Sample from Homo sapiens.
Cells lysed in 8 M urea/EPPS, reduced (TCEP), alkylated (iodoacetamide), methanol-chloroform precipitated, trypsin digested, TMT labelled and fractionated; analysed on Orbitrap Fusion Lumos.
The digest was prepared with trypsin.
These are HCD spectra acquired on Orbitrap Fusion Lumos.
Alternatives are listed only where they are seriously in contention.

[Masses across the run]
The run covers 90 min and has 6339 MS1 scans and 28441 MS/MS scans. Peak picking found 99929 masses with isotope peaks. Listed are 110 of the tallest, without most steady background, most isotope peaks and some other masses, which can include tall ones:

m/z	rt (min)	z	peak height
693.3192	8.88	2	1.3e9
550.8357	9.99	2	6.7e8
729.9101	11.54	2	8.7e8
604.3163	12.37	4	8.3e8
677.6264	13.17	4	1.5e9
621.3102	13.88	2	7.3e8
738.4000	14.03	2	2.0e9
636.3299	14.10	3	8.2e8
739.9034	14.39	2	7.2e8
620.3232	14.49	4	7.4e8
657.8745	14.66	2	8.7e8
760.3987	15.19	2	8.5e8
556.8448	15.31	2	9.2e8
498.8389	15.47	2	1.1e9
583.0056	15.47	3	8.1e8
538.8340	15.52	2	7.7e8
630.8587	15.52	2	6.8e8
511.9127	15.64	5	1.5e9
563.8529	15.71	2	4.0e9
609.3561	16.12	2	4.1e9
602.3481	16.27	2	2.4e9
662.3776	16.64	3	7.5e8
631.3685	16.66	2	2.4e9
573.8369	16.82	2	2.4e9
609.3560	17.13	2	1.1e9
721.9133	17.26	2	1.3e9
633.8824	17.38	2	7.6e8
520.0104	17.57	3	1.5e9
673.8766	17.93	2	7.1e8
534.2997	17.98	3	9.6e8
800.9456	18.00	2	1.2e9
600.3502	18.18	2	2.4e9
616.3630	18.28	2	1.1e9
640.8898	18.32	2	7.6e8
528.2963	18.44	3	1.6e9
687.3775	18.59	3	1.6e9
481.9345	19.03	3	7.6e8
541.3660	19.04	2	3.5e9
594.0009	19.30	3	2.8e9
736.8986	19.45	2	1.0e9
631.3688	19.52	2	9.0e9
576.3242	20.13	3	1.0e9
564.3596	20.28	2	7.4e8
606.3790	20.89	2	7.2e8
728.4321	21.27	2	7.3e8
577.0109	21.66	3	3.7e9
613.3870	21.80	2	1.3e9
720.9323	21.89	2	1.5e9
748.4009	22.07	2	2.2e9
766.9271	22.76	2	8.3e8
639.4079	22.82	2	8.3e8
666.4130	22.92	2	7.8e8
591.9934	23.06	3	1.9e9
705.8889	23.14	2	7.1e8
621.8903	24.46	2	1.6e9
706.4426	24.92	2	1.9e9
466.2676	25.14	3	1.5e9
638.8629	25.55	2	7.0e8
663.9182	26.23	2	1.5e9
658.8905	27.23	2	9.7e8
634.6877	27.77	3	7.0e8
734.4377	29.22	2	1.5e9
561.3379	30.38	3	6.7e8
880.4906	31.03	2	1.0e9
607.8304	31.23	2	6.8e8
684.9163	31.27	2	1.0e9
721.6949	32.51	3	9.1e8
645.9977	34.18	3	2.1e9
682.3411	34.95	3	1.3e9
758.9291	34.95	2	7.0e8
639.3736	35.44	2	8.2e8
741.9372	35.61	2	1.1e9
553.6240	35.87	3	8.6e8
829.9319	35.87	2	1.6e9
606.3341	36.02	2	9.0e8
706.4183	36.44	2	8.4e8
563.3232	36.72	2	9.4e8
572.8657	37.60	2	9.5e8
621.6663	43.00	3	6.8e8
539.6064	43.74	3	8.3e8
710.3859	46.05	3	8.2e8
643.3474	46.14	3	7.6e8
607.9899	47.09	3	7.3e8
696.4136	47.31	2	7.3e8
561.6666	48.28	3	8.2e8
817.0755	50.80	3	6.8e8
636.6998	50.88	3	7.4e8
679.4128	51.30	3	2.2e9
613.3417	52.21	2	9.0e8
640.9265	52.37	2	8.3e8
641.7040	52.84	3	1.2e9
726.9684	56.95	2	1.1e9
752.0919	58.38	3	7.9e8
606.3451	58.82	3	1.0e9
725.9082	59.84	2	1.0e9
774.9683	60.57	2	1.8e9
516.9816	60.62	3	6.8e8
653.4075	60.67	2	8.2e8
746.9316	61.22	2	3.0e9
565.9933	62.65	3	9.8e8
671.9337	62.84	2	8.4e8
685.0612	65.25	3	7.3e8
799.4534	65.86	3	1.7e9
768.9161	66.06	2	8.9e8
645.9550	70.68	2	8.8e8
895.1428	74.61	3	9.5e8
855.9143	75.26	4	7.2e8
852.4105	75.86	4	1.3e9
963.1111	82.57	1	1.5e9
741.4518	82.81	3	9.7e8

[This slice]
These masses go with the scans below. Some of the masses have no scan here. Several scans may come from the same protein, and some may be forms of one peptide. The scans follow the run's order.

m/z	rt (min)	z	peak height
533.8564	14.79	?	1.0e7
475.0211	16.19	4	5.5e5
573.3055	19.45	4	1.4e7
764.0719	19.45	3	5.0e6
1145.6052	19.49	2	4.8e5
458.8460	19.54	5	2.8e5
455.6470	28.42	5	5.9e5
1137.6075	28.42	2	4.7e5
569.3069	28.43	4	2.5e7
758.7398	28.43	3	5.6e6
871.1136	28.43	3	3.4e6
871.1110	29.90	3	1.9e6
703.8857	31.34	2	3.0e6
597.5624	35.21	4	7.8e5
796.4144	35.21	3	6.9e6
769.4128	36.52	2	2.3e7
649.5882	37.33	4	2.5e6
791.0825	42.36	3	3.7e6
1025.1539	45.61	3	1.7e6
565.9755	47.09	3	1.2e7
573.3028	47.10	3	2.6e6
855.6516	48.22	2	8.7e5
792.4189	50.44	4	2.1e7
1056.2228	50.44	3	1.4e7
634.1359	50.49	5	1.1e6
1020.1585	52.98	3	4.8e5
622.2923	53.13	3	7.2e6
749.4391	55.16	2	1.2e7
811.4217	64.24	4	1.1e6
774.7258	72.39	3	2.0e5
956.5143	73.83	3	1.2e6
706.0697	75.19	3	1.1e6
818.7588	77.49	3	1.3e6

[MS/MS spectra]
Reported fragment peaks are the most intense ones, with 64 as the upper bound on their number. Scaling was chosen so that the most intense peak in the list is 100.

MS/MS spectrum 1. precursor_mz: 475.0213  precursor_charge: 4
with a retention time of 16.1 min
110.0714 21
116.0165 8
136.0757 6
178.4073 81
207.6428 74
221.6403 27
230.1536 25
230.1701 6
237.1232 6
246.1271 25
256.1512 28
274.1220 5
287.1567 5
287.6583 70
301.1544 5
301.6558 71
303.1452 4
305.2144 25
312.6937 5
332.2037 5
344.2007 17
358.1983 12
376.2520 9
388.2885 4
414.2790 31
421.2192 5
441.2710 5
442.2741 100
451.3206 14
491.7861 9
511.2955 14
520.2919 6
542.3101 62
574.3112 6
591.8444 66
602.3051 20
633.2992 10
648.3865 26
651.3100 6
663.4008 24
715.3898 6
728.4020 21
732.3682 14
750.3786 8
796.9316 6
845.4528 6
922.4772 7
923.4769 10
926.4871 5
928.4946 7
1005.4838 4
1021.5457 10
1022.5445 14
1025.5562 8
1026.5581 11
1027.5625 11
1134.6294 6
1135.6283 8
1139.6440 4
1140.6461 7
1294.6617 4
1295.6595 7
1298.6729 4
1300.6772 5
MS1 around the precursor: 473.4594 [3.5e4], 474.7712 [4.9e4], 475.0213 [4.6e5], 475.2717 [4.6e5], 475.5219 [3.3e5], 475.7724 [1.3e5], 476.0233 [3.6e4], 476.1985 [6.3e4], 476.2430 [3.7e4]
Best candidate: [TMTpro]-HC[Carbamidomethyl]LVTYRPDK[TMTpro] - 0.99
Source protein: E3 ubiquitin-protein ligase RFWD3 (RFWD3, Q6PCD5)
Identified fragments:
mz,ion
451.3206,y1
663.4008,y3
332.2037,y3^2+
491.7861,y5^2+
542.3101,y6^2+
591.8444,y7^2+
648.3865,y8^2+
728.4020,y9^2+
442.2741,b1
221.6403,b1^2+
602.3051,b2
301.6558,b2^2+
715.3898,b3
358.1983,b3^2+
414.2790,a1
574.3112,a2
246.1271,internal-C[Carbamidomethyl]L-CO
274.1220,internal-C[Carbamidomethyl]L
421.2192,internal-TYR
520.2919,internal-VTYR
110.0714,imm(H)
136.0757,imm(Y)
305.2144,cleaved tag

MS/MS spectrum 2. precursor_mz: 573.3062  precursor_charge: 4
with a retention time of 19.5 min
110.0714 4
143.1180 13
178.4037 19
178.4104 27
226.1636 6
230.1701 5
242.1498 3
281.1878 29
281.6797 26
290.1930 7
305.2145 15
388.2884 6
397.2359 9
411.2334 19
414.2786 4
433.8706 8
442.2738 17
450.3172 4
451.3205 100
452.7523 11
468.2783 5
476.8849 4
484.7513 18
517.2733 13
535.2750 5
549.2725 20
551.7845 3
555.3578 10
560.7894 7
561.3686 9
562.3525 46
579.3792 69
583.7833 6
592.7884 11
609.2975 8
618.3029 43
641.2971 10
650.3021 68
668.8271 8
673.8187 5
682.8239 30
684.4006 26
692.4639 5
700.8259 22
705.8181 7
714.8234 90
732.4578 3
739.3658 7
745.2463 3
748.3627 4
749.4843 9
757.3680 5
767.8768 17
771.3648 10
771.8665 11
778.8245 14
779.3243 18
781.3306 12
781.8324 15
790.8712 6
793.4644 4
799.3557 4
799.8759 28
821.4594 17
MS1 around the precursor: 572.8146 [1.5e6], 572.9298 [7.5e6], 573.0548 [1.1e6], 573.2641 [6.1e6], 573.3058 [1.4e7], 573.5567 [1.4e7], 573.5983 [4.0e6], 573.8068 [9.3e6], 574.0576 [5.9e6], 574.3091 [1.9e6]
Best candidate: [TMTpro]-HIEHM[Oxidation]ESDELGLQK[TMTpro] - 0.99
Source protein: E3 ubiquitin-protein ligase BRE1B (RNF40, O75150)
Identified fragments:
mz,ion
451.3205,y1
226.1636,y1^2+
579.3792,y2
290.1930,y2^2+
692.4639,y3
749.4843,y4
442.2738,b1
555.3578,b2
684.4006,b3
821.4594,b4
411.2334,b4^2+
484.7513,b5^2+
549.2725,b6^2+
592.7884,b7^2+
650.3021,b8^2+
433.8706,b8^3+
714.8234,b9^2+
476.8849,b9^3+
771.3648,b10^2+
799.8759,b11^2+
561.3686,y2-H2O
562.3525,y2-NH3
281.6797,y2-NH3^2+
732.4578,y4-NH3
583.7833,b7-H2O^2+
641.2971,b8-H2O^2+
705.8181,b9-H2O^2+
790.8712,b11-H2O^2+
414.2786,a1
793.4644,a4
242.1498,internal-LQ
110.0714,imm(H)
305.2145,cleaved tag
771.8665,b10^2+ isotope

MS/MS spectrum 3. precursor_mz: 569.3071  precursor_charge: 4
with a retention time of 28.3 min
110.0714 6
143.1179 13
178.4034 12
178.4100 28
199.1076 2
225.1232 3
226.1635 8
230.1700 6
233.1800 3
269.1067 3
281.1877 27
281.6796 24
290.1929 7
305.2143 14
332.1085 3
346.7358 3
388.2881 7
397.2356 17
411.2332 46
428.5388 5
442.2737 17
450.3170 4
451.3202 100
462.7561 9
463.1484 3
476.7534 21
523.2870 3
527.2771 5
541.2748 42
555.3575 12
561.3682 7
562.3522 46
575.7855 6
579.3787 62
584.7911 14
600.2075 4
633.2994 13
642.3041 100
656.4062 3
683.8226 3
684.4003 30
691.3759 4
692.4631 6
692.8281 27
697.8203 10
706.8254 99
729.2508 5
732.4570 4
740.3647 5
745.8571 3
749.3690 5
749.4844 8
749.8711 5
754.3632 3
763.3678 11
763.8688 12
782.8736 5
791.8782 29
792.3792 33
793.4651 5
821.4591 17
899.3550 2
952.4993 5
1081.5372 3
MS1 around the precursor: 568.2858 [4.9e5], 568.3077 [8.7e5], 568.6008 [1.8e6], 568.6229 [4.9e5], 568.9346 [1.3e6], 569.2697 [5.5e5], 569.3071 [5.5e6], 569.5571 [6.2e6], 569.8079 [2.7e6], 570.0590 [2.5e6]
Against scan 2, the neutral mass is about 16.00 Da lighter. Recurring here: scan 2's b4, b4^2+, y1, y1^2+, y2, y2^2+, y3 and y4. Shifted by that mass, divided by the ion's charge: scan 2's b5^2+ to 476.7534, b6^2+ to 541.2748, b7^2+ to 584.7911, b8^2+ to 642.3041, b8^3+ to 428.5388.
Best candidate: [TMTpro]-HIEHMESDELGLQK[TMTpro] - 0.99
Source protein: E3 ubiquitin-protein ligase BRE1B (RNF40, O75150)
Identified fragments:
mz,ion
451.3202,y1
226.1635,y1^2+
579.3787,y2
290.1929,y2^2+
692.4631,y3
346.7358,y3^2+
749.4844,y4
442.2737,b1
555.3575,b2
684.4003,b3
821.4591,b4
411.2332,b4^2+
952.4993,b5
476.7534,b5^2+
1081.5372,b6
541.2748,b6^2+
584.7911,b7^2+
642.3041,b8^2+
428.5388,b8^3+
706.8254,b9^2+
763.3678,b10^2+
791.8782,b11^2+
561.3682,y2-H2O
562.3522,y2-NH3
281.6796,y2-NH3^2+
732.4570,y4-NH3
575.7855,b7-H2O^2+
633.2994,b8-H2O^2+
697.8203,b9-H2O^2+
754.3632,b10-H2O^2+
782.8736,b11-H2O^2+
656.4062,a3
793.4651,a4
269.1067,internal-HM
332.1085,internal-ESD
463.1484,internal-MESD
110.0714,imm(H)
305.2143,cleaved tag
763.8688,b10^2+ isotope
792.3792,b11^2+ isotope

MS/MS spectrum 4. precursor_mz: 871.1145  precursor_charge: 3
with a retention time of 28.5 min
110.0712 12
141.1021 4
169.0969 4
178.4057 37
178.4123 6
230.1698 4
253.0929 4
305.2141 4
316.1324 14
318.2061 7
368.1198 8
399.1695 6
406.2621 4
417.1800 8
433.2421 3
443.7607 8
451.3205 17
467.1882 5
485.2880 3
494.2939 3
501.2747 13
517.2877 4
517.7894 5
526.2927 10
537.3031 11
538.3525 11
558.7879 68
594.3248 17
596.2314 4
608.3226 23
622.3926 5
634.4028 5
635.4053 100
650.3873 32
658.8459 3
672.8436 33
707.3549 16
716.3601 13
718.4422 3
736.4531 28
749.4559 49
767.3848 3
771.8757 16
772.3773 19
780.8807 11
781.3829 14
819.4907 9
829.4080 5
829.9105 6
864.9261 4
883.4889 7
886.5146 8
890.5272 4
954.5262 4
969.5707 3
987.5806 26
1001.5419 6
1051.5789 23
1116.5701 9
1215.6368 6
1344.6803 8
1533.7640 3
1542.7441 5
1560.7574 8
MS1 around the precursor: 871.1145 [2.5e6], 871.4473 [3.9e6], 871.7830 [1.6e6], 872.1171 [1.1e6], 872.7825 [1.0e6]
Best candidate: [TMTpro]-TMIVHDDVESEPAM[Oxidation]TPSK[TMTpro] - 0.99
Source protein: Mitogen-activated protein kinase kinase kinase kinase 4 (MAP4K4, O95819)
Identified fragments:
mz,ion
451.3205,y1
538.3525,y2
635.4053,y3
318.2061,y3^2+
736.4531,y4
883.4889,y5
954.5262,y6
1051.5789,y7
526.2927,y7^2+
406.2621,b1
537.3031,b2
650.3873,b3
749.4559,b4
886.5146,b5
443.7607,b5^2+
1001.5419,b6
501.2747,b6^2+
1116.5701,b7
558.7879,b7^2+
1215.6368,b8
608.3226,b8^2+
1344.6803,b9
672.8436,b9^2+
716.3601,b10^2+
1560.7574,b11
780.8807,b11^2+
829.4080,b12^2+
864.9261,b13^2+
718.4422,y4-H2O
819.4907,y5-CH4SO
433.2421,y5-H2O^2+
890.5272,y6-CH4SO
987.5806,y7-CH4SO
494.2939,y7-CH4SO^2+
517.2877,y7-H2O^2+
707.3549,b10-H2O^2+
1542.7441,b11-H2O
771.8757,b11-H2O^2+
622.3926,a3
141.1021,internal-PA-CO
169.0969,internal-PA
253.0929,internal-HD
316.1324,internal-PAM[Oxidation]
368.1198,internal-HDD
417.1800,internal-PAM[Oxidation]T
467.1882,internal-VHDD
110.0712,imm(H)
305.2141,cleaved tag
517.7894,y7-H2O^2+ isotope
772.3773,b11-H2O^2+ isotope
781.3829,b11^2+ isotope
829.9105,b12^2+ isotope

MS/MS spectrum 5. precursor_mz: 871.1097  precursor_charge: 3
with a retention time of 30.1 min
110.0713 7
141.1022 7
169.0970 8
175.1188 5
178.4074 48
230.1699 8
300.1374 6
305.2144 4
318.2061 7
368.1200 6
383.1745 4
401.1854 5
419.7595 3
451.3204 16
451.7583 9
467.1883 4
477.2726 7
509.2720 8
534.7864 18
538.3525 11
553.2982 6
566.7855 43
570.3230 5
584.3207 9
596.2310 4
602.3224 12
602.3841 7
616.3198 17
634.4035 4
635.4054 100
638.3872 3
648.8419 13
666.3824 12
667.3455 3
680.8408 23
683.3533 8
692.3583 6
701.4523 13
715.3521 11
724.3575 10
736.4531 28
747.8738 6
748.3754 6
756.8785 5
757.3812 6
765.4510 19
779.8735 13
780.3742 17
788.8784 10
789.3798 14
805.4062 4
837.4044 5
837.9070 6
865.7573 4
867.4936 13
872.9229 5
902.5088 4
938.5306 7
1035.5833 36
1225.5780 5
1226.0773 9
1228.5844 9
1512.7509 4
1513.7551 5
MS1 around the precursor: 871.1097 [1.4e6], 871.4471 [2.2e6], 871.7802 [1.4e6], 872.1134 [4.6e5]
Same precursor as scan 4, but 2 min later. A modification may sit on another residue here, which would move the fragments between the two sites. Shared peaks include that scan's y1, y2, y3, y3^2+ and y4.
Best candidate: [TMTpro]-TM[Oxidation]IVHDDVESEPAMTPSK[TMTpro] - 0.99
Source protein: Mitogen-activated protein kinase kinase kinase kinase 4 (MAP4K4, O95819)
Identified fragments:
mz,ion
451.3204,y1
538.3525,y2
635.4054,y3
318.2061,y3^2+
736.4531,y4
867.4936,y5
938.5306,y6
1035.5833,y7
553.2982,b2
666.3824,b3
765.4510,b4
902.5088,b5
451.7583,b5^2+
509.2720,b6^2+
566.7855,b7^2+
616.3198,b8^2+
680.8408,b9^2+
724.3575,b10^2+
788.8784,b11^2+
837.4044,b12^2+
872.9229,b13^2+
602.3841,b3-CH4SO
701.4523,b4-CH4SO
715.3521,b10-H2O^2+
1512.7509,b11-CH4SO
779.8735,b11-H2O^2+
638.3872,a3
141.1022,internal-PA-CO
169.0970,internal-PA
300.1374,internal-PAM
368.1200,internal-HDD
401.1854,internal-PAMT
467.1883,internal-VHDD
110.0713,imm(H)
305.2144,cleaved tag
780.3742,b11-H2O^2+ isotope
789.3798,b11^2+ isotope
837.9070,b12^2+ isotope
1513.7551,b11-CH4SO isotope

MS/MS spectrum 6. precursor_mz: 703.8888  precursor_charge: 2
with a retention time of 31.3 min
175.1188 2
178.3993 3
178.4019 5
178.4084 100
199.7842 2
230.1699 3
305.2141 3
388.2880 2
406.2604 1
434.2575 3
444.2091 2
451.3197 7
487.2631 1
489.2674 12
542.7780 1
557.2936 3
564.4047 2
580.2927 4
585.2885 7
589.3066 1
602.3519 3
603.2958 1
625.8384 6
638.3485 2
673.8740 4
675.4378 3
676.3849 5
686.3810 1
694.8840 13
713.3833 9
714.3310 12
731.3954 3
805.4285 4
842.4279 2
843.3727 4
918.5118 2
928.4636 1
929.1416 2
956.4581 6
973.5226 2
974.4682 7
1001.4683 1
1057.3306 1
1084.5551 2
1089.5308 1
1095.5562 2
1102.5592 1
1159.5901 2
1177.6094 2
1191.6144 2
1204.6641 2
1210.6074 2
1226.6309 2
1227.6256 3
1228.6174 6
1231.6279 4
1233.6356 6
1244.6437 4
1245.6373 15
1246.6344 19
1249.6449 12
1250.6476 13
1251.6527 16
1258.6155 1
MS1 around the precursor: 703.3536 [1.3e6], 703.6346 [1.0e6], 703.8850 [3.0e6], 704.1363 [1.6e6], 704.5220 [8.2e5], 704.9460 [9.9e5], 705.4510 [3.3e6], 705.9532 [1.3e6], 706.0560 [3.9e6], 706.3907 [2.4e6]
Best candidate: [TMTpro]-ELEERDRR - 0.45
Source protein: E3 ubiquitin-protein ligase BRE1B (RNF40, O75150), if the peptide is right
Identified fragments:
mz,ion
175.1188,y1
602.3519,y4
731.3954,y5
973.5226,y7
487.2631,y7^2+
434.2575,b1
676.3849,b3
805.4285,b4
713.3833,y5-H2O
842.4279,y6-H2O
406.2604,a1
694.8840,precursor-H2O^2+
305.2141,cleaved tag

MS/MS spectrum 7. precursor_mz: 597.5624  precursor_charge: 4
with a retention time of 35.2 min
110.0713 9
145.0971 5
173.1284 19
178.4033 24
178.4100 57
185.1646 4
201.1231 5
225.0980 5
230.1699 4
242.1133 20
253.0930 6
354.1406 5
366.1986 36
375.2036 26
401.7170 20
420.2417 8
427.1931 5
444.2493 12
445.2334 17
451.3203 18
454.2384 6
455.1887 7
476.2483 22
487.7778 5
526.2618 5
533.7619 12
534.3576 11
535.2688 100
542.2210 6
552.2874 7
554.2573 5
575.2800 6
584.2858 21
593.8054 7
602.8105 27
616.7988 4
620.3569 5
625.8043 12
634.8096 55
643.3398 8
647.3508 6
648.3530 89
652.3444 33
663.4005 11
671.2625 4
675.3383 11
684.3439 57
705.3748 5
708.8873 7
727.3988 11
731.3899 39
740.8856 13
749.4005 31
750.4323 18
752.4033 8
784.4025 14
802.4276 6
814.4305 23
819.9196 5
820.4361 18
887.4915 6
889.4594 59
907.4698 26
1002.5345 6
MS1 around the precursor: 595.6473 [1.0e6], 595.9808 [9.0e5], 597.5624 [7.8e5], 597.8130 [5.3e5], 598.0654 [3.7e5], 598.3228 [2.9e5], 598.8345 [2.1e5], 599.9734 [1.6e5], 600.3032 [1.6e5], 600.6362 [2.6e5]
Best candidate: [TMTpro]-DDITASLVTTDHSEM[Oxidation]K[TMTpro] - 0.99
Source protein: Tyrosine-protein phosphatase non-receptor type 23 (PTPN23, Q9H3S7)
Identified fragments:
mz,ion
451.3203,y1
727.3988,y3
814.4305,y4
476.2483,y5^2+
533.7619,y6^2+
584.2858,y7^2+
634.8096,y8^2+
684.3439,y9^2+
740.8856,y10^2+
784.4025,y11^2+
819.9196,y12^2+
420.2417,b1
535.2688,b2
648.3530,b3
749.4005,b4
820.4361,b5
907.4698,b6
534.3576,y2-CH4SO
663.4005,y3-CH4SO
750.4323,y4-CH4SO
887.4915,y5-CH4SO
444.2493,y5-CH4SO^2+
552.2874,y7-CH4SO^2+
575.2800,y7-H2O^2+
602.8105,y8-CH4SO^2+
625.8043,y8-H2O^2+
652.3444,y9-CH4SO^2+
675.3383,y9-H2O^2+
708.8873,y10-CH4SO^2+
752.4033,y11-CH4SO^2+
731.3899,b4-H2O
802.4276,b5-H2O
889.4594,b6-H2O
1002.5345,b7-H2O
620.3569,a3
173.1284,internal-SL-CO
201.1231,internal-SL
225.0980,internal-HS
253.0930,internal-DH
354.1406,internal-TDH
455.1887,internal-TTDH
110.0713,imm(H)

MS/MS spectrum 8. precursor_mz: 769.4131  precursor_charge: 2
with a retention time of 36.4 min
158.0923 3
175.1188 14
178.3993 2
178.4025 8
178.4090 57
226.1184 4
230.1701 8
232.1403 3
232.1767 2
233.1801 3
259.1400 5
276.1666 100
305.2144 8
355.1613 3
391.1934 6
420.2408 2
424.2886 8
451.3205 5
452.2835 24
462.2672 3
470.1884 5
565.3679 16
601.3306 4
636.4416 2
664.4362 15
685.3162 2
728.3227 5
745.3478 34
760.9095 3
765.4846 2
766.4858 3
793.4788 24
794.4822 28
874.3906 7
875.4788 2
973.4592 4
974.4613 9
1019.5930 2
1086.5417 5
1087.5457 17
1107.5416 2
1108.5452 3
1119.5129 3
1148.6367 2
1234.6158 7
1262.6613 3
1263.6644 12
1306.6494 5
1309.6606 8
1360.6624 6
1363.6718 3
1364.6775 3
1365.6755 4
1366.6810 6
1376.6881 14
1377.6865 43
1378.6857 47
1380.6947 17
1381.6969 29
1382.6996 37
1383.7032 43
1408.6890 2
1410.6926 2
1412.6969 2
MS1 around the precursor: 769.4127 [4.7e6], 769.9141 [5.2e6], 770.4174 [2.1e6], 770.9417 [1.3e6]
Best candidate: [TMTpro]-FLVEPQEDTR - 0.99
Source protein: Ubiquitin carboxyl-terminal hydrolase 11 (USP11, P51784)
Identified fragments:
mz,ion
175.1188,y1
276.1666,y2
391.1934,y3
745.3478,y6
874.3906,y7
973.4592,y8
1086.5417,y9
452.2835,b1
565.3679,b2
664.4362,b3
793.4788,b4
1262.6613,b8
158.0923,y1-NH3
259.1400,y2-NH3
728.3227,y6-NH3
424.2886,a1
636.4416,a3
765.4846,a4
355.1613,internal-EPQ
470.1884,internal-PQED
305.2144,cleaved tag

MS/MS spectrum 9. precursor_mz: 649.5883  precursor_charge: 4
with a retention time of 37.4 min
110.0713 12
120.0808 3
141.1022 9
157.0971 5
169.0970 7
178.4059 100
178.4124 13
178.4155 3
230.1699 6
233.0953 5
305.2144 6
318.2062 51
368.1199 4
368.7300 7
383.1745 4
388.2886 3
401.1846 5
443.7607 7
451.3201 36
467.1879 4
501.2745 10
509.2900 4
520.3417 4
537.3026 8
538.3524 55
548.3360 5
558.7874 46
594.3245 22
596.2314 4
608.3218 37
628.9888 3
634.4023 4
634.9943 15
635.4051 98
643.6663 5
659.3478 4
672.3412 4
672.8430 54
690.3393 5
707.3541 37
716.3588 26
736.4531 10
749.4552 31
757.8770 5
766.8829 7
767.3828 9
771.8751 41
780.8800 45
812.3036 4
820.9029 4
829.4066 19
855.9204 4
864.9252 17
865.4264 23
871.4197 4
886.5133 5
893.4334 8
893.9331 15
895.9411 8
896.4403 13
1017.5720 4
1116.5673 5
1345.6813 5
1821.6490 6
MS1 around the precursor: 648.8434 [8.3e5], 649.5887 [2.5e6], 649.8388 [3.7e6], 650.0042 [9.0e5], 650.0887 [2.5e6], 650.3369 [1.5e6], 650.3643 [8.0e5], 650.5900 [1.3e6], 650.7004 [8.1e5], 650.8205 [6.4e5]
Relative to scan 5, the neutral mass is about 15.98 Da lighter. The peaks in common include that scan's y1, y2, y3, y3^2+ and y4. Shifted by that mass, divided by the ion's charge: scan 5's b2 to 537.3026, b4 to 749.4552, b5 to 886.5133, b5^2+ to 443.7607, b6^2+ to 501.2745.
Best candidate: [TMTpro]-TMIVHDDVESEPAMTPSK[TMTpro] - 0.99
Source protein: Mitogen-activated protein kinase kinase kinase kinase 4 (MAP4K4, O95819)
Identified fragments:
mz,ion
451.3201,y1
538.3524,y2
635.4051,y3
318.2062,y3^2+
736.4531,y4
368.7300,y4^2+
537.3026,b2
749.4552,b4
886.5133,b5
443.7607,b5^2+
501.2745,b6^2+
1116.5673,b7
558.7874,b7^2+
608.3218,b8^2+
672.8430,b9^2+
716.3588,b10^2+
780.8800,b11^2+
829.4066,b12^2+
864.9252,b13^2+
520.3417,y2-H2O
1017.5720,y7-H2O
509.2900,y7-H2O^2+
707.3541,b10-H2O^2+
771.8751,b11-H2O^2+
855.9204,b13-H2O^2+
141.1022,internal-PA-CO
169.0970,internal-PA
233.0953,internal-MT
368.1199,internal-HDD
401.1846,internal-PAMT
467.1879,internal-VHDD
110.0713,imm(H)
305.2144,cleaved tag
865.4264,b13^2+ isotope

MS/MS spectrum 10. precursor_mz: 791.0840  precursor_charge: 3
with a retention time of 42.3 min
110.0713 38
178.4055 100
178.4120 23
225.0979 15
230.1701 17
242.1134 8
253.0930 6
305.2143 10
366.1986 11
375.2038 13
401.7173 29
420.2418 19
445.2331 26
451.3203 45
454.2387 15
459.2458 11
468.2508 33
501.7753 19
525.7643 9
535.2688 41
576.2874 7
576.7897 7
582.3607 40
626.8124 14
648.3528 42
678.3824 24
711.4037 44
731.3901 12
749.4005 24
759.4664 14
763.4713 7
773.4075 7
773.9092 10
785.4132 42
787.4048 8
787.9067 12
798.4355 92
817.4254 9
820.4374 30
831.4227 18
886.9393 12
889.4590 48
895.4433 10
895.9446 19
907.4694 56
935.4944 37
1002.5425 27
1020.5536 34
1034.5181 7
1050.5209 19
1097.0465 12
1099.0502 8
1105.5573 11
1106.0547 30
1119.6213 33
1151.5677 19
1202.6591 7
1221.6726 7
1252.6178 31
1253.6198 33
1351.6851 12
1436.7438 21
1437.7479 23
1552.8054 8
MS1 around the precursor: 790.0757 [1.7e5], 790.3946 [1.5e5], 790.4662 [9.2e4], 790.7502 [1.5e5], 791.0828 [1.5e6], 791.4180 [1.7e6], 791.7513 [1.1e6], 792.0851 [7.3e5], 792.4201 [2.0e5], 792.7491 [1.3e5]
Against scan 7, the neutral mass is about 15.99 Da lighter. Recurring here: scan 7's b1, b2, b3, b4, b5, b6 and y1. Shifted by that mass, divided by the ion's charge: that scan's y3 to 711.4037, y4 to 798.4355, y5^2+ to 468.2508, y6^2+ to 525.7643, y7^2+ to 576.2874.
Best candidate: [TMTpro]-DDITASLVTTDHSEMK[TMTpro] - 0.99
Source protein: Tyrosine-protein phosphatase non-receptor type 23 (PTPN23, Q9H3S7)
Identified fragments:
mz,ion
451.3203,y1
582.3607,y2
711.4037,y3
798.4355,y4
935.4944,y5
468.2508,y5^2+
1050.5209,y6
525.7643,y6^2+
1151.5677,y7
576.2874,y7^2+
1252.6178,y8
626.8124,y8^2+
1351.6851,y9
420.2418,b1
535.2688,b2
648.3528,b3
749.4005,b4
820.4374,b5
907.4694,b6
1020.5536,b7
1119.6213,b8
1436.7438,b11
787.4048,b12^2+
895.4433,b14^2+
459.2458,y5-H2O^2+
731.3901,b4-H2O
889.4590,b6-H2O
1002.5425,b7-H2O
1202.6591,b9-H2O
785.4132,precursor-NH3^3+
225.0979,internal-HS
253.0930,internal-DH
110.0713,imm(H)
305.2143,cleaved tag
576.7897,y7^2+ isotope
787.9067,b12^2+ isotope
895.9446,b14^2+ isotope
1253.6198,y8 isotope
1437.7479,b11 isotope

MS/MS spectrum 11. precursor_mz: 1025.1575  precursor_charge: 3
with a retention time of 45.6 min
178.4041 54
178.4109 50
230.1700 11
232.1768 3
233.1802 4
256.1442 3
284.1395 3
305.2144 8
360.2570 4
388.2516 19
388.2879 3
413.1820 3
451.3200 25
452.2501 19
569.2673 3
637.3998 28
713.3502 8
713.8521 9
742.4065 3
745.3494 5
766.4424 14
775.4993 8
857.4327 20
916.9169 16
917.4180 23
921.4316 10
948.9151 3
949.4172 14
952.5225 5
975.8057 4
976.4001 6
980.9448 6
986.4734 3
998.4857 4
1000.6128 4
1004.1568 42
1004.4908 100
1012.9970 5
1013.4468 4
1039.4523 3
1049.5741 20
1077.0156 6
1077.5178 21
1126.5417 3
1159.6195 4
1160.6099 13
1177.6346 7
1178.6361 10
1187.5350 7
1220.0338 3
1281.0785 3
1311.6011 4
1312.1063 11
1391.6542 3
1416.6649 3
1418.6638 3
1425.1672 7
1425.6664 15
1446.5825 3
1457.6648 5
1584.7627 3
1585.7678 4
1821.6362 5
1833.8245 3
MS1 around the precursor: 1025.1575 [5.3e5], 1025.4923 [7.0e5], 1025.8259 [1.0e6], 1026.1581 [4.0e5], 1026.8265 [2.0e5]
Best candidate: [TMTpro]-M[Oxidation]PQEDERPADEYDQPWEWK[TMTpro] - 0.99
Source protein: SH2 domain-containing adapter protein D (SHD, Q96IW2)
Identified fragments:
mz,ion
451.3200,y1
637.3998,y2
766.4424,y3
952.5225,y4
1049.5741,y5
1177.6346,y6
1584.7627,y9
1077.0156,y14^2+
1311.6011,y18^2+
452.2501,b1
921.4316,b5
745.3494,b10^2+
948.9151,b13^2+
1159.6195,y6-H2O
1160.6099,y6-NH3
742.4065,b4-CH4SO
857.4327,b5-CH4SO
986.4734,b6-CH4SO
413.1820,internal-PWE
305.2144,cleaved tag
1178.6361,y6 isotope
1312.1063,y18^2+ isotope
1585.7678,y9 isotope

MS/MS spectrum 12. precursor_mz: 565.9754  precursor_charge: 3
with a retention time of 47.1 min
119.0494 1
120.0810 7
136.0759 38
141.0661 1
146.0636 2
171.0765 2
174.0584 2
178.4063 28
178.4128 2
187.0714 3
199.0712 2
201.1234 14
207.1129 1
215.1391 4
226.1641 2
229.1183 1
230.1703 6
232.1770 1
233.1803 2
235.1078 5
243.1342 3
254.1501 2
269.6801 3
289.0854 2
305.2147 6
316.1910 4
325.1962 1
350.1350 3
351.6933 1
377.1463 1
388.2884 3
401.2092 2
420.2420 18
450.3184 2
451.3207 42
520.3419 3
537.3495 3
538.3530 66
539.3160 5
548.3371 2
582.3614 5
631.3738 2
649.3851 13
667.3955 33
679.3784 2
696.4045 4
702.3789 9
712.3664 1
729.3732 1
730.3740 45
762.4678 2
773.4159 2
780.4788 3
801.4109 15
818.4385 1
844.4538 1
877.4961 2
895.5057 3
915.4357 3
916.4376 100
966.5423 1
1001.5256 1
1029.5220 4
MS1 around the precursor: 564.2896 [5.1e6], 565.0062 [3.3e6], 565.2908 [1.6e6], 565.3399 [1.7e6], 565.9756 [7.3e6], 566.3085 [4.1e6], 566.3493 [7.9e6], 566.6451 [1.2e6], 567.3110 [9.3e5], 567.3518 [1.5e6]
Best candidate: [TMTpro]-DFYADLESK[TMTpro] - 0.99
Source protein: Tyrosine-protein phosphatase non-receptor type 23 (PTPN23, Q9H3S7)
Identified fragments:
mz,ion
451.3207,y1
226.1641,y1^2+
538.3530,y2
269.6801,y2^2+
667.3955,y3
780.4788,y4
895.5057,y5
966.5423,y6
420.2420,b1
730.3740,b3
801.4109,b4
916.4376,b5
1029.5220,b6
520.3419,y2-H2O
649.3851,y3-H2O
325.1962,y3-H2O^2+
762.4678,y4-H2O
877.4961,y5-H2O
712.3664,b3-H2O
539.3160,a2
702.3789,a3
773.4159,a4
1001.5256,a6
187.0714,internal-AD
201.1234,internal-DL-CO
207.1129,internal-YA-CO
215.1391,internal-LE-CO
229.1183,internal-DL
235.1078,internal-YA
243.1342,internal-LE
350.1350,internal-YAD
120.0810,imm(F)
136.0759,imm(Y)
305.2147,cleaved tag

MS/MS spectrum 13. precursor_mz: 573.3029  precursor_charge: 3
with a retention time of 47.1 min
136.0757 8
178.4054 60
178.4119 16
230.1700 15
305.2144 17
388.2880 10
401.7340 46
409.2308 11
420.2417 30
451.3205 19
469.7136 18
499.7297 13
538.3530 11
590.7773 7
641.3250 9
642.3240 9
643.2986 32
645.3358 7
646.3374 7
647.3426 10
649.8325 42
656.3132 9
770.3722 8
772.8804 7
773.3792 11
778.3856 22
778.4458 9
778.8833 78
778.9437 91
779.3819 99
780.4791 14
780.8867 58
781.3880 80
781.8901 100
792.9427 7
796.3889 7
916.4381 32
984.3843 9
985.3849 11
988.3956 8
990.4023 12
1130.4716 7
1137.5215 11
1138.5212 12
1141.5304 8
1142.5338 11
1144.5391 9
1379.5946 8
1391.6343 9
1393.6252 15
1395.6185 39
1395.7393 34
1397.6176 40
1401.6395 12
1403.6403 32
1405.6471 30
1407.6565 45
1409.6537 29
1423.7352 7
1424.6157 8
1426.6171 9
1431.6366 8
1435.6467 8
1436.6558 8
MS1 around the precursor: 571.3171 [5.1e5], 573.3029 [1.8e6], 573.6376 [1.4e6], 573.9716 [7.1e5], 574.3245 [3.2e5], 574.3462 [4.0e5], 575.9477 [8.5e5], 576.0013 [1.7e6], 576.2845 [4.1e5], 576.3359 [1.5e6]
Best candidate: no reliable match

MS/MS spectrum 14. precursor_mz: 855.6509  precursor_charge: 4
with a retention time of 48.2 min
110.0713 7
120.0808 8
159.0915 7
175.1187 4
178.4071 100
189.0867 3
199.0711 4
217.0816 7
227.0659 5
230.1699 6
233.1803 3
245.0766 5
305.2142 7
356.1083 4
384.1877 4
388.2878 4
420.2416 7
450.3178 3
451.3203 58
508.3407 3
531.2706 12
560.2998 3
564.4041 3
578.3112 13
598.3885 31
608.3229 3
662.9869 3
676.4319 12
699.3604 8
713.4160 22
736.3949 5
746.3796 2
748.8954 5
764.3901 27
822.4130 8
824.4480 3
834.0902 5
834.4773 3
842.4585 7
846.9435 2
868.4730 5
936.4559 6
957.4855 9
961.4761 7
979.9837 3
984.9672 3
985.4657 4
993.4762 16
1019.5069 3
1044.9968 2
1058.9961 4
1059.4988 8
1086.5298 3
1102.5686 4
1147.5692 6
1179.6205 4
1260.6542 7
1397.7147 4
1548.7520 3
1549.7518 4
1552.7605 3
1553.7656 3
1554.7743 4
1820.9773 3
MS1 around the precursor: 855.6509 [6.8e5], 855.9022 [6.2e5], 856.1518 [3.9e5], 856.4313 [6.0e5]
Best candidate: [TMTpro]-DGTWPSAQLHVM[Oxidation]NNNMSEEDEDFK[TMTpro] picked at isotope +1 - 0.99
Source protein: Ubiquitin carboxyl-terminal hydrolase 11 (USP11, P51784)
Identified fragments:
mz,ion
451.3203,y1
598.3885,y2
713.4160,y3
842.4585,y4
957.4855,y5
1086.5298,y6
420.2416,b1
578.3112,b3
764.3901,b4
1019.5069,b7
1147.5692,b8
1260.6542,b9
1397.7147,b10
699.3604,b10^2+
748.8954,b11^2+
822.4130,b12^2+
936.4559,b14^2+
993.4762,b15^2+
1058.9961,b16^2+
824.4480,y4-H2O
560.2998,b3-H2O
746.3796,b4-H2O
984.9672,b15-NH3^2+
736.3949,a4
189.0867,internal-SE-CO
199.0711,internal-SE-H2O
217.0816,internal-SE
227.0659,internal-ED-H2O
245.0766,internal-ED
384.1877,internal-PSAQ
110.0713,imm(H)
120.0808,imm(F)
159.0915,imm(W)
305.2142,cleaved tag
985.4657,b15-NH3^2+ isotope
1059.4988,b16^2+ isotope

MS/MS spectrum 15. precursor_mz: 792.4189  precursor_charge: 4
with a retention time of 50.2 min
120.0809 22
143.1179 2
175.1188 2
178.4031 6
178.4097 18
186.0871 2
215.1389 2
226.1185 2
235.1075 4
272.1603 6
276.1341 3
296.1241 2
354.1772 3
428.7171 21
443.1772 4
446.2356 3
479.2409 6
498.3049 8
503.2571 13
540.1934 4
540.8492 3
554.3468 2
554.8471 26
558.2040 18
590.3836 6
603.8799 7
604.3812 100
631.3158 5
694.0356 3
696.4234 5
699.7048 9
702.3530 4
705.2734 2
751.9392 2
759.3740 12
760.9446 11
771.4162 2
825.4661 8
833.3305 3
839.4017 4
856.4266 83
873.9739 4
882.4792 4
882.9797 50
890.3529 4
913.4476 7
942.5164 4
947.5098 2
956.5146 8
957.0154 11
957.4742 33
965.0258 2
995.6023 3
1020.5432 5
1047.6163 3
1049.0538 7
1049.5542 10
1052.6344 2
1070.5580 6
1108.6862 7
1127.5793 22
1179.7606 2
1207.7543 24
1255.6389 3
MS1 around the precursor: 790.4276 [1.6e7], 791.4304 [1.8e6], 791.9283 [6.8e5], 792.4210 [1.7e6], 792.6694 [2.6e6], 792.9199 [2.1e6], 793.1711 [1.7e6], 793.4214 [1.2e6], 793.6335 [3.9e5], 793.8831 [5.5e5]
Best candidate: [TMTpro]-K[TMTpro]EELVPSEEDFQGITPGAQGPSSR - 0.99
Source protein: E3 ubiquitin-protein ligase BRE1B (RNF40, O75150)
Identified fragments:
mz,ion
175.1188,y1
446.2356,y4
503.2571,y5
631.3158,y6
702.3530,y7
759.3740,y8
856.4266,y9
428.7171,y9^2+
957.4742,y10
479.2409,y10^2+
1070.5580,y11
1127.5793,y12
1255.6389,y13
995.6023,b3
498.3049,b3^2+
1108.6862,b4
554.8471,b4^2+
1207.7543,b5
604.3812,b5^2+
696.4234,b7^2+
760.9446,b8^2+
825.4661,b9^2+
882.9797,b10^2+
956.5146,b11^2+
1020.5432,b12^2+
1049.0538,b13^2+
839.4017,y9-NH3
751.9392,b8-H2O^2+
873.9739,b10-H2O^2+
947.5098,b11-H2O^2+
1179.7606,a5
186.0871,internal-QG
215.1389,internal-IT
226.1185,internal-PGA
272.1603,internal-GIT
276.1341,internal-FQ
354.1772,internal-PGAQ
443.1772,internal-PSEE
558.2040,internal-PSEED
705.2734,internal-PSEEDF
120.0809,imm(F)
957.0154,b11^2+ isotope
1049.5542,b13^2+ isotope

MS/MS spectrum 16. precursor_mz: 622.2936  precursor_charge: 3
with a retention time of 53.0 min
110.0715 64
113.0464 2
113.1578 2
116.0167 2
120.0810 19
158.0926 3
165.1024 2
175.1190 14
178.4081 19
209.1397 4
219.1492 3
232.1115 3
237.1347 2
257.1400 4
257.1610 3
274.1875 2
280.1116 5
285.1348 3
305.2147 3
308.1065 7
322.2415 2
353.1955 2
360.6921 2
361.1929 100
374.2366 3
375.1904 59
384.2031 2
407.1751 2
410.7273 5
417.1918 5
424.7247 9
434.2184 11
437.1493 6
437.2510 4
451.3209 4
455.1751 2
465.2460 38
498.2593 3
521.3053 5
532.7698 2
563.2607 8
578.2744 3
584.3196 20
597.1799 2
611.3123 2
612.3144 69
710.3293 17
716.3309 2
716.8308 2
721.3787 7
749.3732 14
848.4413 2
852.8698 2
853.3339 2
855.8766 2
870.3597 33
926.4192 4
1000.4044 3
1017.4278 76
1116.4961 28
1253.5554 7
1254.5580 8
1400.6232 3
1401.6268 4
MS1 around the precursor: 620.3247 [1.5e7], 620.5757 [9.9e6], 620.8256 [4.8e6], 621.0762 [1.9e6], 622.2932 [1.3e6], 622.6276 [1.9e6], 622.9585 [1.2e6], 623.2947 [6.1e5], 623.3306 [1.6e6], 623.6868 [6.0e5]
Best candidate: [TMTpro]-C[Carbamidomethyl]FHVFC[Carbamidomethyl]FEC[Carbamidomethyl]VR - 0.99
Source protein: E3 ubiquitin-protein ligase BRE1B (RNF40, O75150)
Identified fragments:
mz,ion
175.1190,y1
274.1875,y2
434.2184,y3
563.2607,y4
710.3293,y5
870.3597,y6
1017.4278,y7
1116.4961,y8
1253.5554,y9
1400.6232,y10
465.2460,b1
612.3144,b2
749.3732,b3
375.1904,b3^2+
848.4413,b4
424.7247,b4^2+
498.2593,b5^2+
578.2744,b6^2+
716.3309,b8^2+
158.0926,y1-NH3
257.1610,y2-NH3
417.1918,y3-NH3
853.3339,y6-NH3
1000.4044,y7-NH3
437.2510,a1
584.3196,a2
721.3787,a3
209.1397,internal-HV-CO
237.1347,internal-HV
257.1400,internal-FH-CO
280.1116,internal-FC[Carbamidomethyl]-CO
285.1348,internal-FH
308.1065,internal-FC[Carbamidomethyl]
384.2031,internal-FHV
407.1751,internal-VFC[Carbamidomethyl]
437.1493,internal-C[Carbamidomethyl]FE
455.1751,internal-FC[Carbamidomethyl]F
597.1799,internal-C[Carbamidomethyl]FEC[Carbamidomethyl]
110.0715,imm(H)
120.0810,imm(F)
305.2147,cleaved tag
716.8308,b8^2+ isotope
1254.5580,y9 isotope
1401.6268,y10 isotope

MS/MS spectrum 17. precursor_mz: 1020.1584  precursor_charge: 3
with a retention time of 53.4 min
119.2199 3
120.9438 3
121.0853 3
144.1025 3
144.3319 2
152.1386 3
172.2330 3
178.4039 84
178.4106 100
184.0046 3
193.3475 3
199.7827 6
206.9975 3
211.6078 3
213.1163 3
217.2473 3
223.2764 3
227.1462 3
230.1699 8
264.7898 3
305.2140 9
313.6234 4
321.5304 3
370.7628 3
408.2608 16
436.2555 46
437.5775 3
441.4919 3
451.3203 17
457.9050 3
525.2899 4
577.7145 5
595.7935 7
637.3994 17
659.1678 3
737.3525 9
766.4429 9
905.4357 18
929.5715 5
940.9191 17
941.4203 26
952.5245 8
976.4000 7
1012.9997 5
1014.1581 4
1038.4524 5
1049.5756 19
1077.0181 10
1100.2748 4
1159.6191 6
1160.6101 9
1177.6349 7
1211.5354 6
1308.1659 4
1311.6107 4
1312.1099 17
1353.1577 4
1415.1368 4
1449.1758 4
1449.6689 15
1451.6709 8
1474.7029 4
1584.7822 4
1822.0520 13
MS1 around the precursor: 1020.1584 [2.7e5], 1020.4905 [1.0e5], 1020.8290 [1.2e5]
Best candidate: [TMTpro]-MPQEDERPADEYDQPWEWK[TMTpro] picked at isotope +1 - 0.99
Source protein: SH2 domain-containing adapter protein D (SHD, Q96IW2)
Identified fragments:
mz,ion
451.3203,y1
637.3994,y2
766.4429,y3
952.5245,y4
1049.5756,y5
525.2899,y5^2+
1177.6349,y6
1077.0181,y14^2+
1311.6107,y18^2+
436.2555,b1
905.4357,b5
595.7935,b7^2+
737.3525,b10^2+
940.9191,b13^2+
1159.6191,y6-H2O
1160.6101,y6-NH3
408.2608,a1
1014.1581,precursor-NH3^3+
305.2140,cleaved tag
941.4203,b13^2+ isotope
1312.1099,y18^2+ isotope

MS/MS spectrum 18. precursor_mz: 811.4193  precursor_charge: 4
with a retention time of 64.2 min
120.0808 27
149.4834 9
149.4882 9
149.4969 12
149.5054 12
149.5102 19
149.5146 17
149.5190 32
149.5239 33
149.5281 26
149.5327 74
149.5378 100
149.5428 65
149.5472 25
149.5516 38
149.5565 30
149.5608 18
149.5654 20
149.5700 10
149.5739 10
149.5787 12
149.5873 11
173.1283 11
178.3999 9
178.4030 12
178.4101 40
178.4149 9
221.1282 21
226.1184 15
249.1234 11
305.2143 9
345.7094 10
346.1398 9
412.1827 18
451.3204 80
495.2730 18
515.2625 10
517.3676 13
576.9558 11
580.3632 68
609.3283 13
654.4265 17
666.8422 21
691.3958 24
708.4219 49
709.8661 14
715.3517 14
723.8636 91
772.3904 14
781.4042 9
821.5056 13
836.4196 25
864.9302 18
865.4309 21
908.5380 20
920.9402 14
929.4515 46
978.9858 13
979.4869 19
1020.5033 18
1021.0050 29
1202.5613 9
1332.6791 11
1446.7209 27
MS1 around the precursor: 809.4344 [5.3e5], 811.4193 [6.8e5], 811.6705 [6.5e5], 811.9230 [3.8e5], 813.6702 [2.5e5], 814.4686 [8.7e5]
Best candidate: [TMTpro]-VLHYGDLDDNPQGEVTFESLQEK[TMTpro] picked at isotope +1 - 0.99
Source protein: Engulfment and cell motility protein 2 (ELMO2, Q96JJ3)
Identified fragments:
mz,ion
451.3204,y1
580.3632,y2
708.4219,y3
821.5056,y4
908.5380,y5
517.3676,b2
654.4265,b3
495.2730,b6^2+
609.3283,b8^2+
1332.6791,b9
666.8422,b9^2+
1446.7209,b10
723.8636,b10^2+
772.3904,b11^2+
836.4196,b12^2+
864.9302,b13^2+
929.4515,b14^2+
978.9858,b15^2+
691.3958,y3-NH3
345.7094,y3-H2O^2+
715.3517,b10-NH3^2+
920.9402,b14-NH3^2+
1020.5033,b16-H2O^2+
1021.0050,b16-NH3^2+
1202.5613,b19-NH3^2+
221.1282,internal-TF-CO
226.1184,internal-PQ
249.1234,internal-TF
412.1827,internal-PQGE
120.0808,imm(F)
305.2143,cleaved tag
865.4309,b13^2+ isotope
979.4869,b15^2+ isotope

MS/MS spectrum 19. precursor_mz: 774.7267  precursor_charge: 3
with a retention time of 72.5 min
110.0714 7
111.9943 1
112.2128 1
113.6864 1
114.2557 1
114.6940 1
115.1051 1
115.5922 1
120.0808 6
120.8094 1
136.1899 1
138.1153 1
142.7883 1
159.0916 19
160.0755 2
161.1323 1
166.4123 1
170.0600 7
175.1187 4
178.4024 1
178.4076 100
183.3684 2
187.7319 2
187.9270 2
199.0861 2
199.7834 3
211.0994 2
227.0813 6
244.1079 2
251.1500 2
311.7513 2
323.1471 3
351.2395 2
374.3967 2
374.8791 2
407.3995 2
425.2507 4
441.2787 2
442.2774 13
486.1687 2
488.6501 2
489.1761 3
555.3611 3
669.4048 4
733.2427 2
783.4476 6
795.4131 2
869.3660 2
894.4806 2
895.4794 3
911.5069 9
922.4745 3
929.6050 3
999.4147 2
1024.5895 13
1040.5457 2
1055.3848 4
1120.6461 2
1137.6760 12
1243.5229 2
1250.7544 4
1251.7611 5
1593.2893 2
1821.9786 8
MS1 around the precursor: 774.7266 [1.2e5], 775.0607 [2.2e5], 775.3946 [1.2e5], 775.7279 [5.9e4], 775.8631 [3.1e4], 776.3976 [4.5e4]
Best candidate: no reliable match

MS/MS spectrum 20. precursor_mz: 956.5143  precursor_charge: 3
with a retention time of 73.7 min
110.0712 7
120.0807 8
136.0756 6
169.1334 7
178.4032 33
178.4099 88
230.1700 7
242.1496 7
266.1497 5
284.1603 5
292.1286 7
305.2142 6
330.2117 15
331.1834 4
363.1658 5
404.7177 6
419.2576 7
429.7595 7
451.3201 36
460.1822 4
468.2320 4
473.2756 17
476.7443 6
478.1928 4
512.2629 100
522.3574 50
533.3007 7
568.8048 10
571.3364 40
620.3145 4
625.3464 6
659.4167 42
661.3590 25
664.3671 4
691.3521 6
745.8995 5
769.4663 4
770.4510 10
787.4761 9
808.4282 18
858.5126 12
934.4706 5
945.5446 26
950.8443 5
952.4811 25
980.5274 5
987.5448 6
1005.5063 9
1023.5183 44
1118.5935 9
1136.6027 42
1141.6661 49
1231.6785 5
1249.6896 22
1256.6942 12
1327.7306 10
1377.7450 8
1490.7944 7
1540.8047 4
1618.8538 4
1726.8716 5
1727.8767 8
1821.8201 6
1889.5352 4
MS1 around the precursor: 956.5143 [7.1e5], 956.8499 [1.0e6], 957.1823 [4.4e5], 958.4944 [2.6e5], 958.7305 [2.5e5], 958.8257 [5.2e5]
Best candidate: no reliable match

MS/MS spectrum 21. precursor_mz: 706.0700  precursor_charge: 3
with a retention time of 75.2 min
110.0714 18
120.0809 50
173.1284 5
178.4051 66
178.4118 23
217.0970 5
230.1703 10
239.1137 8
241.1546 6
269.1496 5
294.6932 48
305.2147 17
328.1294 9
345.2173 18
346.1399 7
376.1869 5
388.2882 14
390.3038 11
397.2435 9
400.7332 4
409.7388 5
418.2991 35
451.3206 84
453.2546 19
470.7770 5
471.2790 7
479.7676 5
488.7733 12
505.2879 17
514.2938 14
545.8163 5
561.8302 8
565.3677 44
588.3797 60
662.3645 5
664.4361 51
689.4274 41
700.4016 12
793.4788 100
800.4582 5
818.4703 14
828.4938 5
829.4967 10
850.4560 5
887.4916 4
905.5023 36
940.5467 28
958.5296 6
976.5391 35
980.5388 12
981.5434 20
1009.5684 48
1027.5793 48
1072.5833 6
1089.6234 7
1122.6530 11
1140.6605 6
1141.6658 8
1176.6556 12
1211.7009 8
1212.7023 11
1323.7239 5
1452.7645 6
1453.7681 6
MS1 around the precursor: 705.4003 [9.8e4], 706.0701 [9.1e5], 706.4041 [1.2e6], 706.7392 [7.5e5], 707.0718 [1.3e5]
Best candidate: [TMTpro]-IFVEFSIASETHK[TMTpro] - 0.99
Source protein: Isoform 5 of Poly(U)-binding-splicing factor PUF60 (PUF60, Q9UHX1-5) (or a close relative)
Identified fragments:
mz,ion
451.3206,y1
588.3797,y2
294.6932,y2^2+
689.4274,y3
345.2173,y3^2+
818.4703,y4
409.7388,y4^2+
905.5023,y5
453.2546,y5^2+
976.5391,y6
488.7733,y6^2+
1089.6234,y7
1176.6556,y8
1323.7239,y9
662.3645,y9^2+
1452.7645,y10
418.2991,b1
565.3677,b2
664.4361,b3
793.4788,b4
940.5467,b5
1027.5793,b6
1140.6605,b7
1211.7009,b8
800.4582,y4-H2O
400.7332,y4-H2O^2+
887.4916,y5-H2O
958.5296,y6-H2O
479.7676,y6-H2O^2+
1009.5684,b6-H2O
1122.6530,b7-H2O
390.3038,a1
700.4016,precursor-NH3^3+
239.1137,internal-TH
376.1869,internal-FVE
110.0714,imm(H)
120.0809,imm(F)
305.2147,cleaved tag
1141.6658,b7 isotope
1212.7023,b8 isotope
1453.7681,y10 isotope

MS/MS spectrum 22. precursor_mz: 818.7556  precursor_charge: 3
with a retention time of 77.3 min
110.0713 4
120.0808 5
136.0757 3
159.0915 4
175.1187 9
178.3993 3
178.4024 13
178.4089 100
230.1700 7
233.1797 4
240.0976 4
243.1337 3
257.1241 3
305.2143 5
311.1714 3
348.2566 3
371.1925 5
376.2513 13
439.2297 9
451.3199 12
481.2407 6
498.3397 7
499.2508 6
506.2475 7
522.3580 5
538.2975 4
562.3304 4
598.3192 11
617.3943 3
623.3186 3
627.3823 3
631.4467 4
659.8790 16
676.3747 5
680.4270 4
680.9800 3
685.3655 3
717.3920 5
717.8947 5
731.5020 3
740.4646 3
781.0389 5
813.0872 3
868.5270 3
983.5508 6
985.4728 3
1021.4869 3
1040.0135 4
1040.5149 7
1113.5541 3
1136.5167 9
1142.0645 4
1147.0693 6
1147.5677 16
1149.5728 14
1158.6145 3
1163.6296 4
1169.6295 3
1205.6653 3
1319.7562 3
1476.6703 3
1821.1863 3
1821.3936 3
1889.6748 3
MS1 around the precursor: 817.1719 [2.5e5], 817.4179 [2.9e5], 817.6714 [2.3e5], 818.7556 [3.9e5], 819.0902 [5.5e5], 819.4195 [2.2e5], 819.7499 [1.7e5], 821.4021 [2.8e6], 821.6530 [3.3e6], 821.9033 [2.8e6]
Best candidate: unidentified

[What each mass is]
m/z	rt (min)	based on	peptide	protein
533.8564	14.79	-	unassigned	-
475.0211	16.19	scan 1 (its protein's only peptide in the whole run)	[TMTpro]-HC[Carbamidomethyl]LVTYRPDK[TMTpro]	RFWD3 (rests on one peptide)
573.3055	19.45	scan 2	[TMTpro]-HIEHM[Oxidation]ESDELGLQK[TMTpro]	RNF40
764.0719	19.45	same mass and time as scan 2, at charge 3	[TMTpro]-HIEHM[Oxidation]ESDELGLQK[TMTpro]	RNF40
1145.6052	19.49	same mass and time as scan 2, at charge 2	[TMTpro]-HIEHM[Oxidation]ESDELGLQK[TMTpro]	RNF40
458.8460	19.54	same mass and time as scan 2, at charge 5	[TMTpro]-HIEHM[Oxidation]ESDELGLQK[TMTpro]	RNF40
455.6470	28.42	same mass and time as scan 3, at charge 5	[TMTpro]-HIEHMESDELGLQK[TMTpro]	RNF40
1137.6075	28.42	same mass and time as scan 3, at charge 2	[TMTpro]-HIEHMESDELGLQK[TMTpro]	RNF40
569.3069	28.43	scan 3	[TMTpro]-HIEHMESDELGLQK[TMTpro]	RNF40
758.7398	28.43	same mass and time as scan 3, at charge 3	[TMTpro]-HIEHMESDELGLQK[TMTpro]	RNF40
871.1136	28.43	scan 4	[TMTpro]-TMIVHDDVESEPAM[Oxidation]TPSK[TMTpro]	MAP4K4
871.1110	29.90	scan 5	[TMTpro]-TM[Oxidation]IVHDDVESEPAMTPSK[TMTpro]	MAP4K4
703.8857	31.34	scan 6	[TMTpro]-ELEERDRR (only a guess)	RNF40, if the peptide is right
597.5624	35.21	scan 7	[TMTpro]-DDITASLVTTDHSEM[Oxidation]K[TMTpro]	PTPN23
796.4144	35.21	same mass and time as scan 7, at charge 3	[TMTpro]-DDITASLVTTDHSEM[Oxidation]K[TMTpro]	PTPN23
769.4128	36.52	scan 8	[TMTpro]-FLVEPQEDTR	USP11
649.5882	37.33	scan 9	[TMTpro]-TMIVHDDVESEPAMTPSK[TMTpro]	MAP4K4
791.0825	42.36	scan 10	[TMTpro]-DDITASLVTTDHSEMK[TMTpro]	PTPN23
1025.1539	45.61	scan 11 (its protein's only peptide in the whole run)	[TMTpro]-M[Oxidation]PQEDERPADEYDQPWEWK[TMTpro]	SHD (rests on one peptide)
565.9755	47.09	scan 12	[TMTpro]-DFYADLESK[TMTpro]	PTPN23
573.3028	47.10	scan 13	unassigned	-
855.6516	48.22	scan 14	[TMTpro]-DGTWPSAQLHVM[Oxidation]NNNMSEEDEDFK[TMTpro] picked at isotope +1	USP11
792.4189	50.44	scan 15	[TMTpro]-K[TMTpro]EELVPSEEDFQGITPGAQGPSSR	RNF40
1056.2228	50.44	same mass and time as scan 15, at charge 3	[TMTpro]-K[TMTpro]EELVPSEEDFQGITPGAQGPSSR	RNF40
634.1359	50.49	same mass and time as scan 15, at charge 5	[TMTpro]-K[TMTpro]EELVPSEEDFQGITPGAQGPSSR	RNF40
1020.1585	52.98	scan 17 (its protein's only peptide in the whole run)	[TMTpro]-MPQEDERPADEYDQPWEWK[TMTpro] picked at isotope +1	SHD (rests on one peptide)
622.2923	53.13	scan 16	[TMTpro]-C[Carbamidomethyl]FHVFC[Carbamidomethyl]FEC[Carbamidomethyl]VR	RNF40
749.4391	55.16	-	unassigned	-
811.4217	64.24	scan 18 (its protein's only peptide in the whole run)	[TMTpro]-VLHYGDLDDNPQGEVTFESLQEK[TMTpro] picked at isotope +1	ELMO2 (rests on one peptide)
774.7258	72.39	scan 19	unassigned	-
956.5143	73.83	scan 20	unassigned	-
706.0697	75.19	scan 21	[TMTpro]-IFVEFSIASETHK[TMTpro]	PUF60 (or a close relative)
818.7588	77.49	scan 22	unassigned	-

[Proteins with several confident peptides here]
- Scans 2, 3, 15 and 16: 3 peptides of E3 ubiquitin-protein ligase BRE1B (RNF40, O75150). These scans cover residues 426-439, 579-602 and 963-973 of its 1001 residues. Scan 6 may belong here too.
- Scans 7, 10 and 12: 2 peptides of Tyrosine-protein phosphatase non-receptor type 23 (PTPN23, Q9H3S7). These scans cover residues 584-599 and 677-685 of its 1636 residues.
- Scans 8 and 14: 2 peptides of Ubiquitin carboxyl-terminal hydrolase 11 (USP11, P51784). These scans cover residues 232-241 and 280-303 of its 963 residues.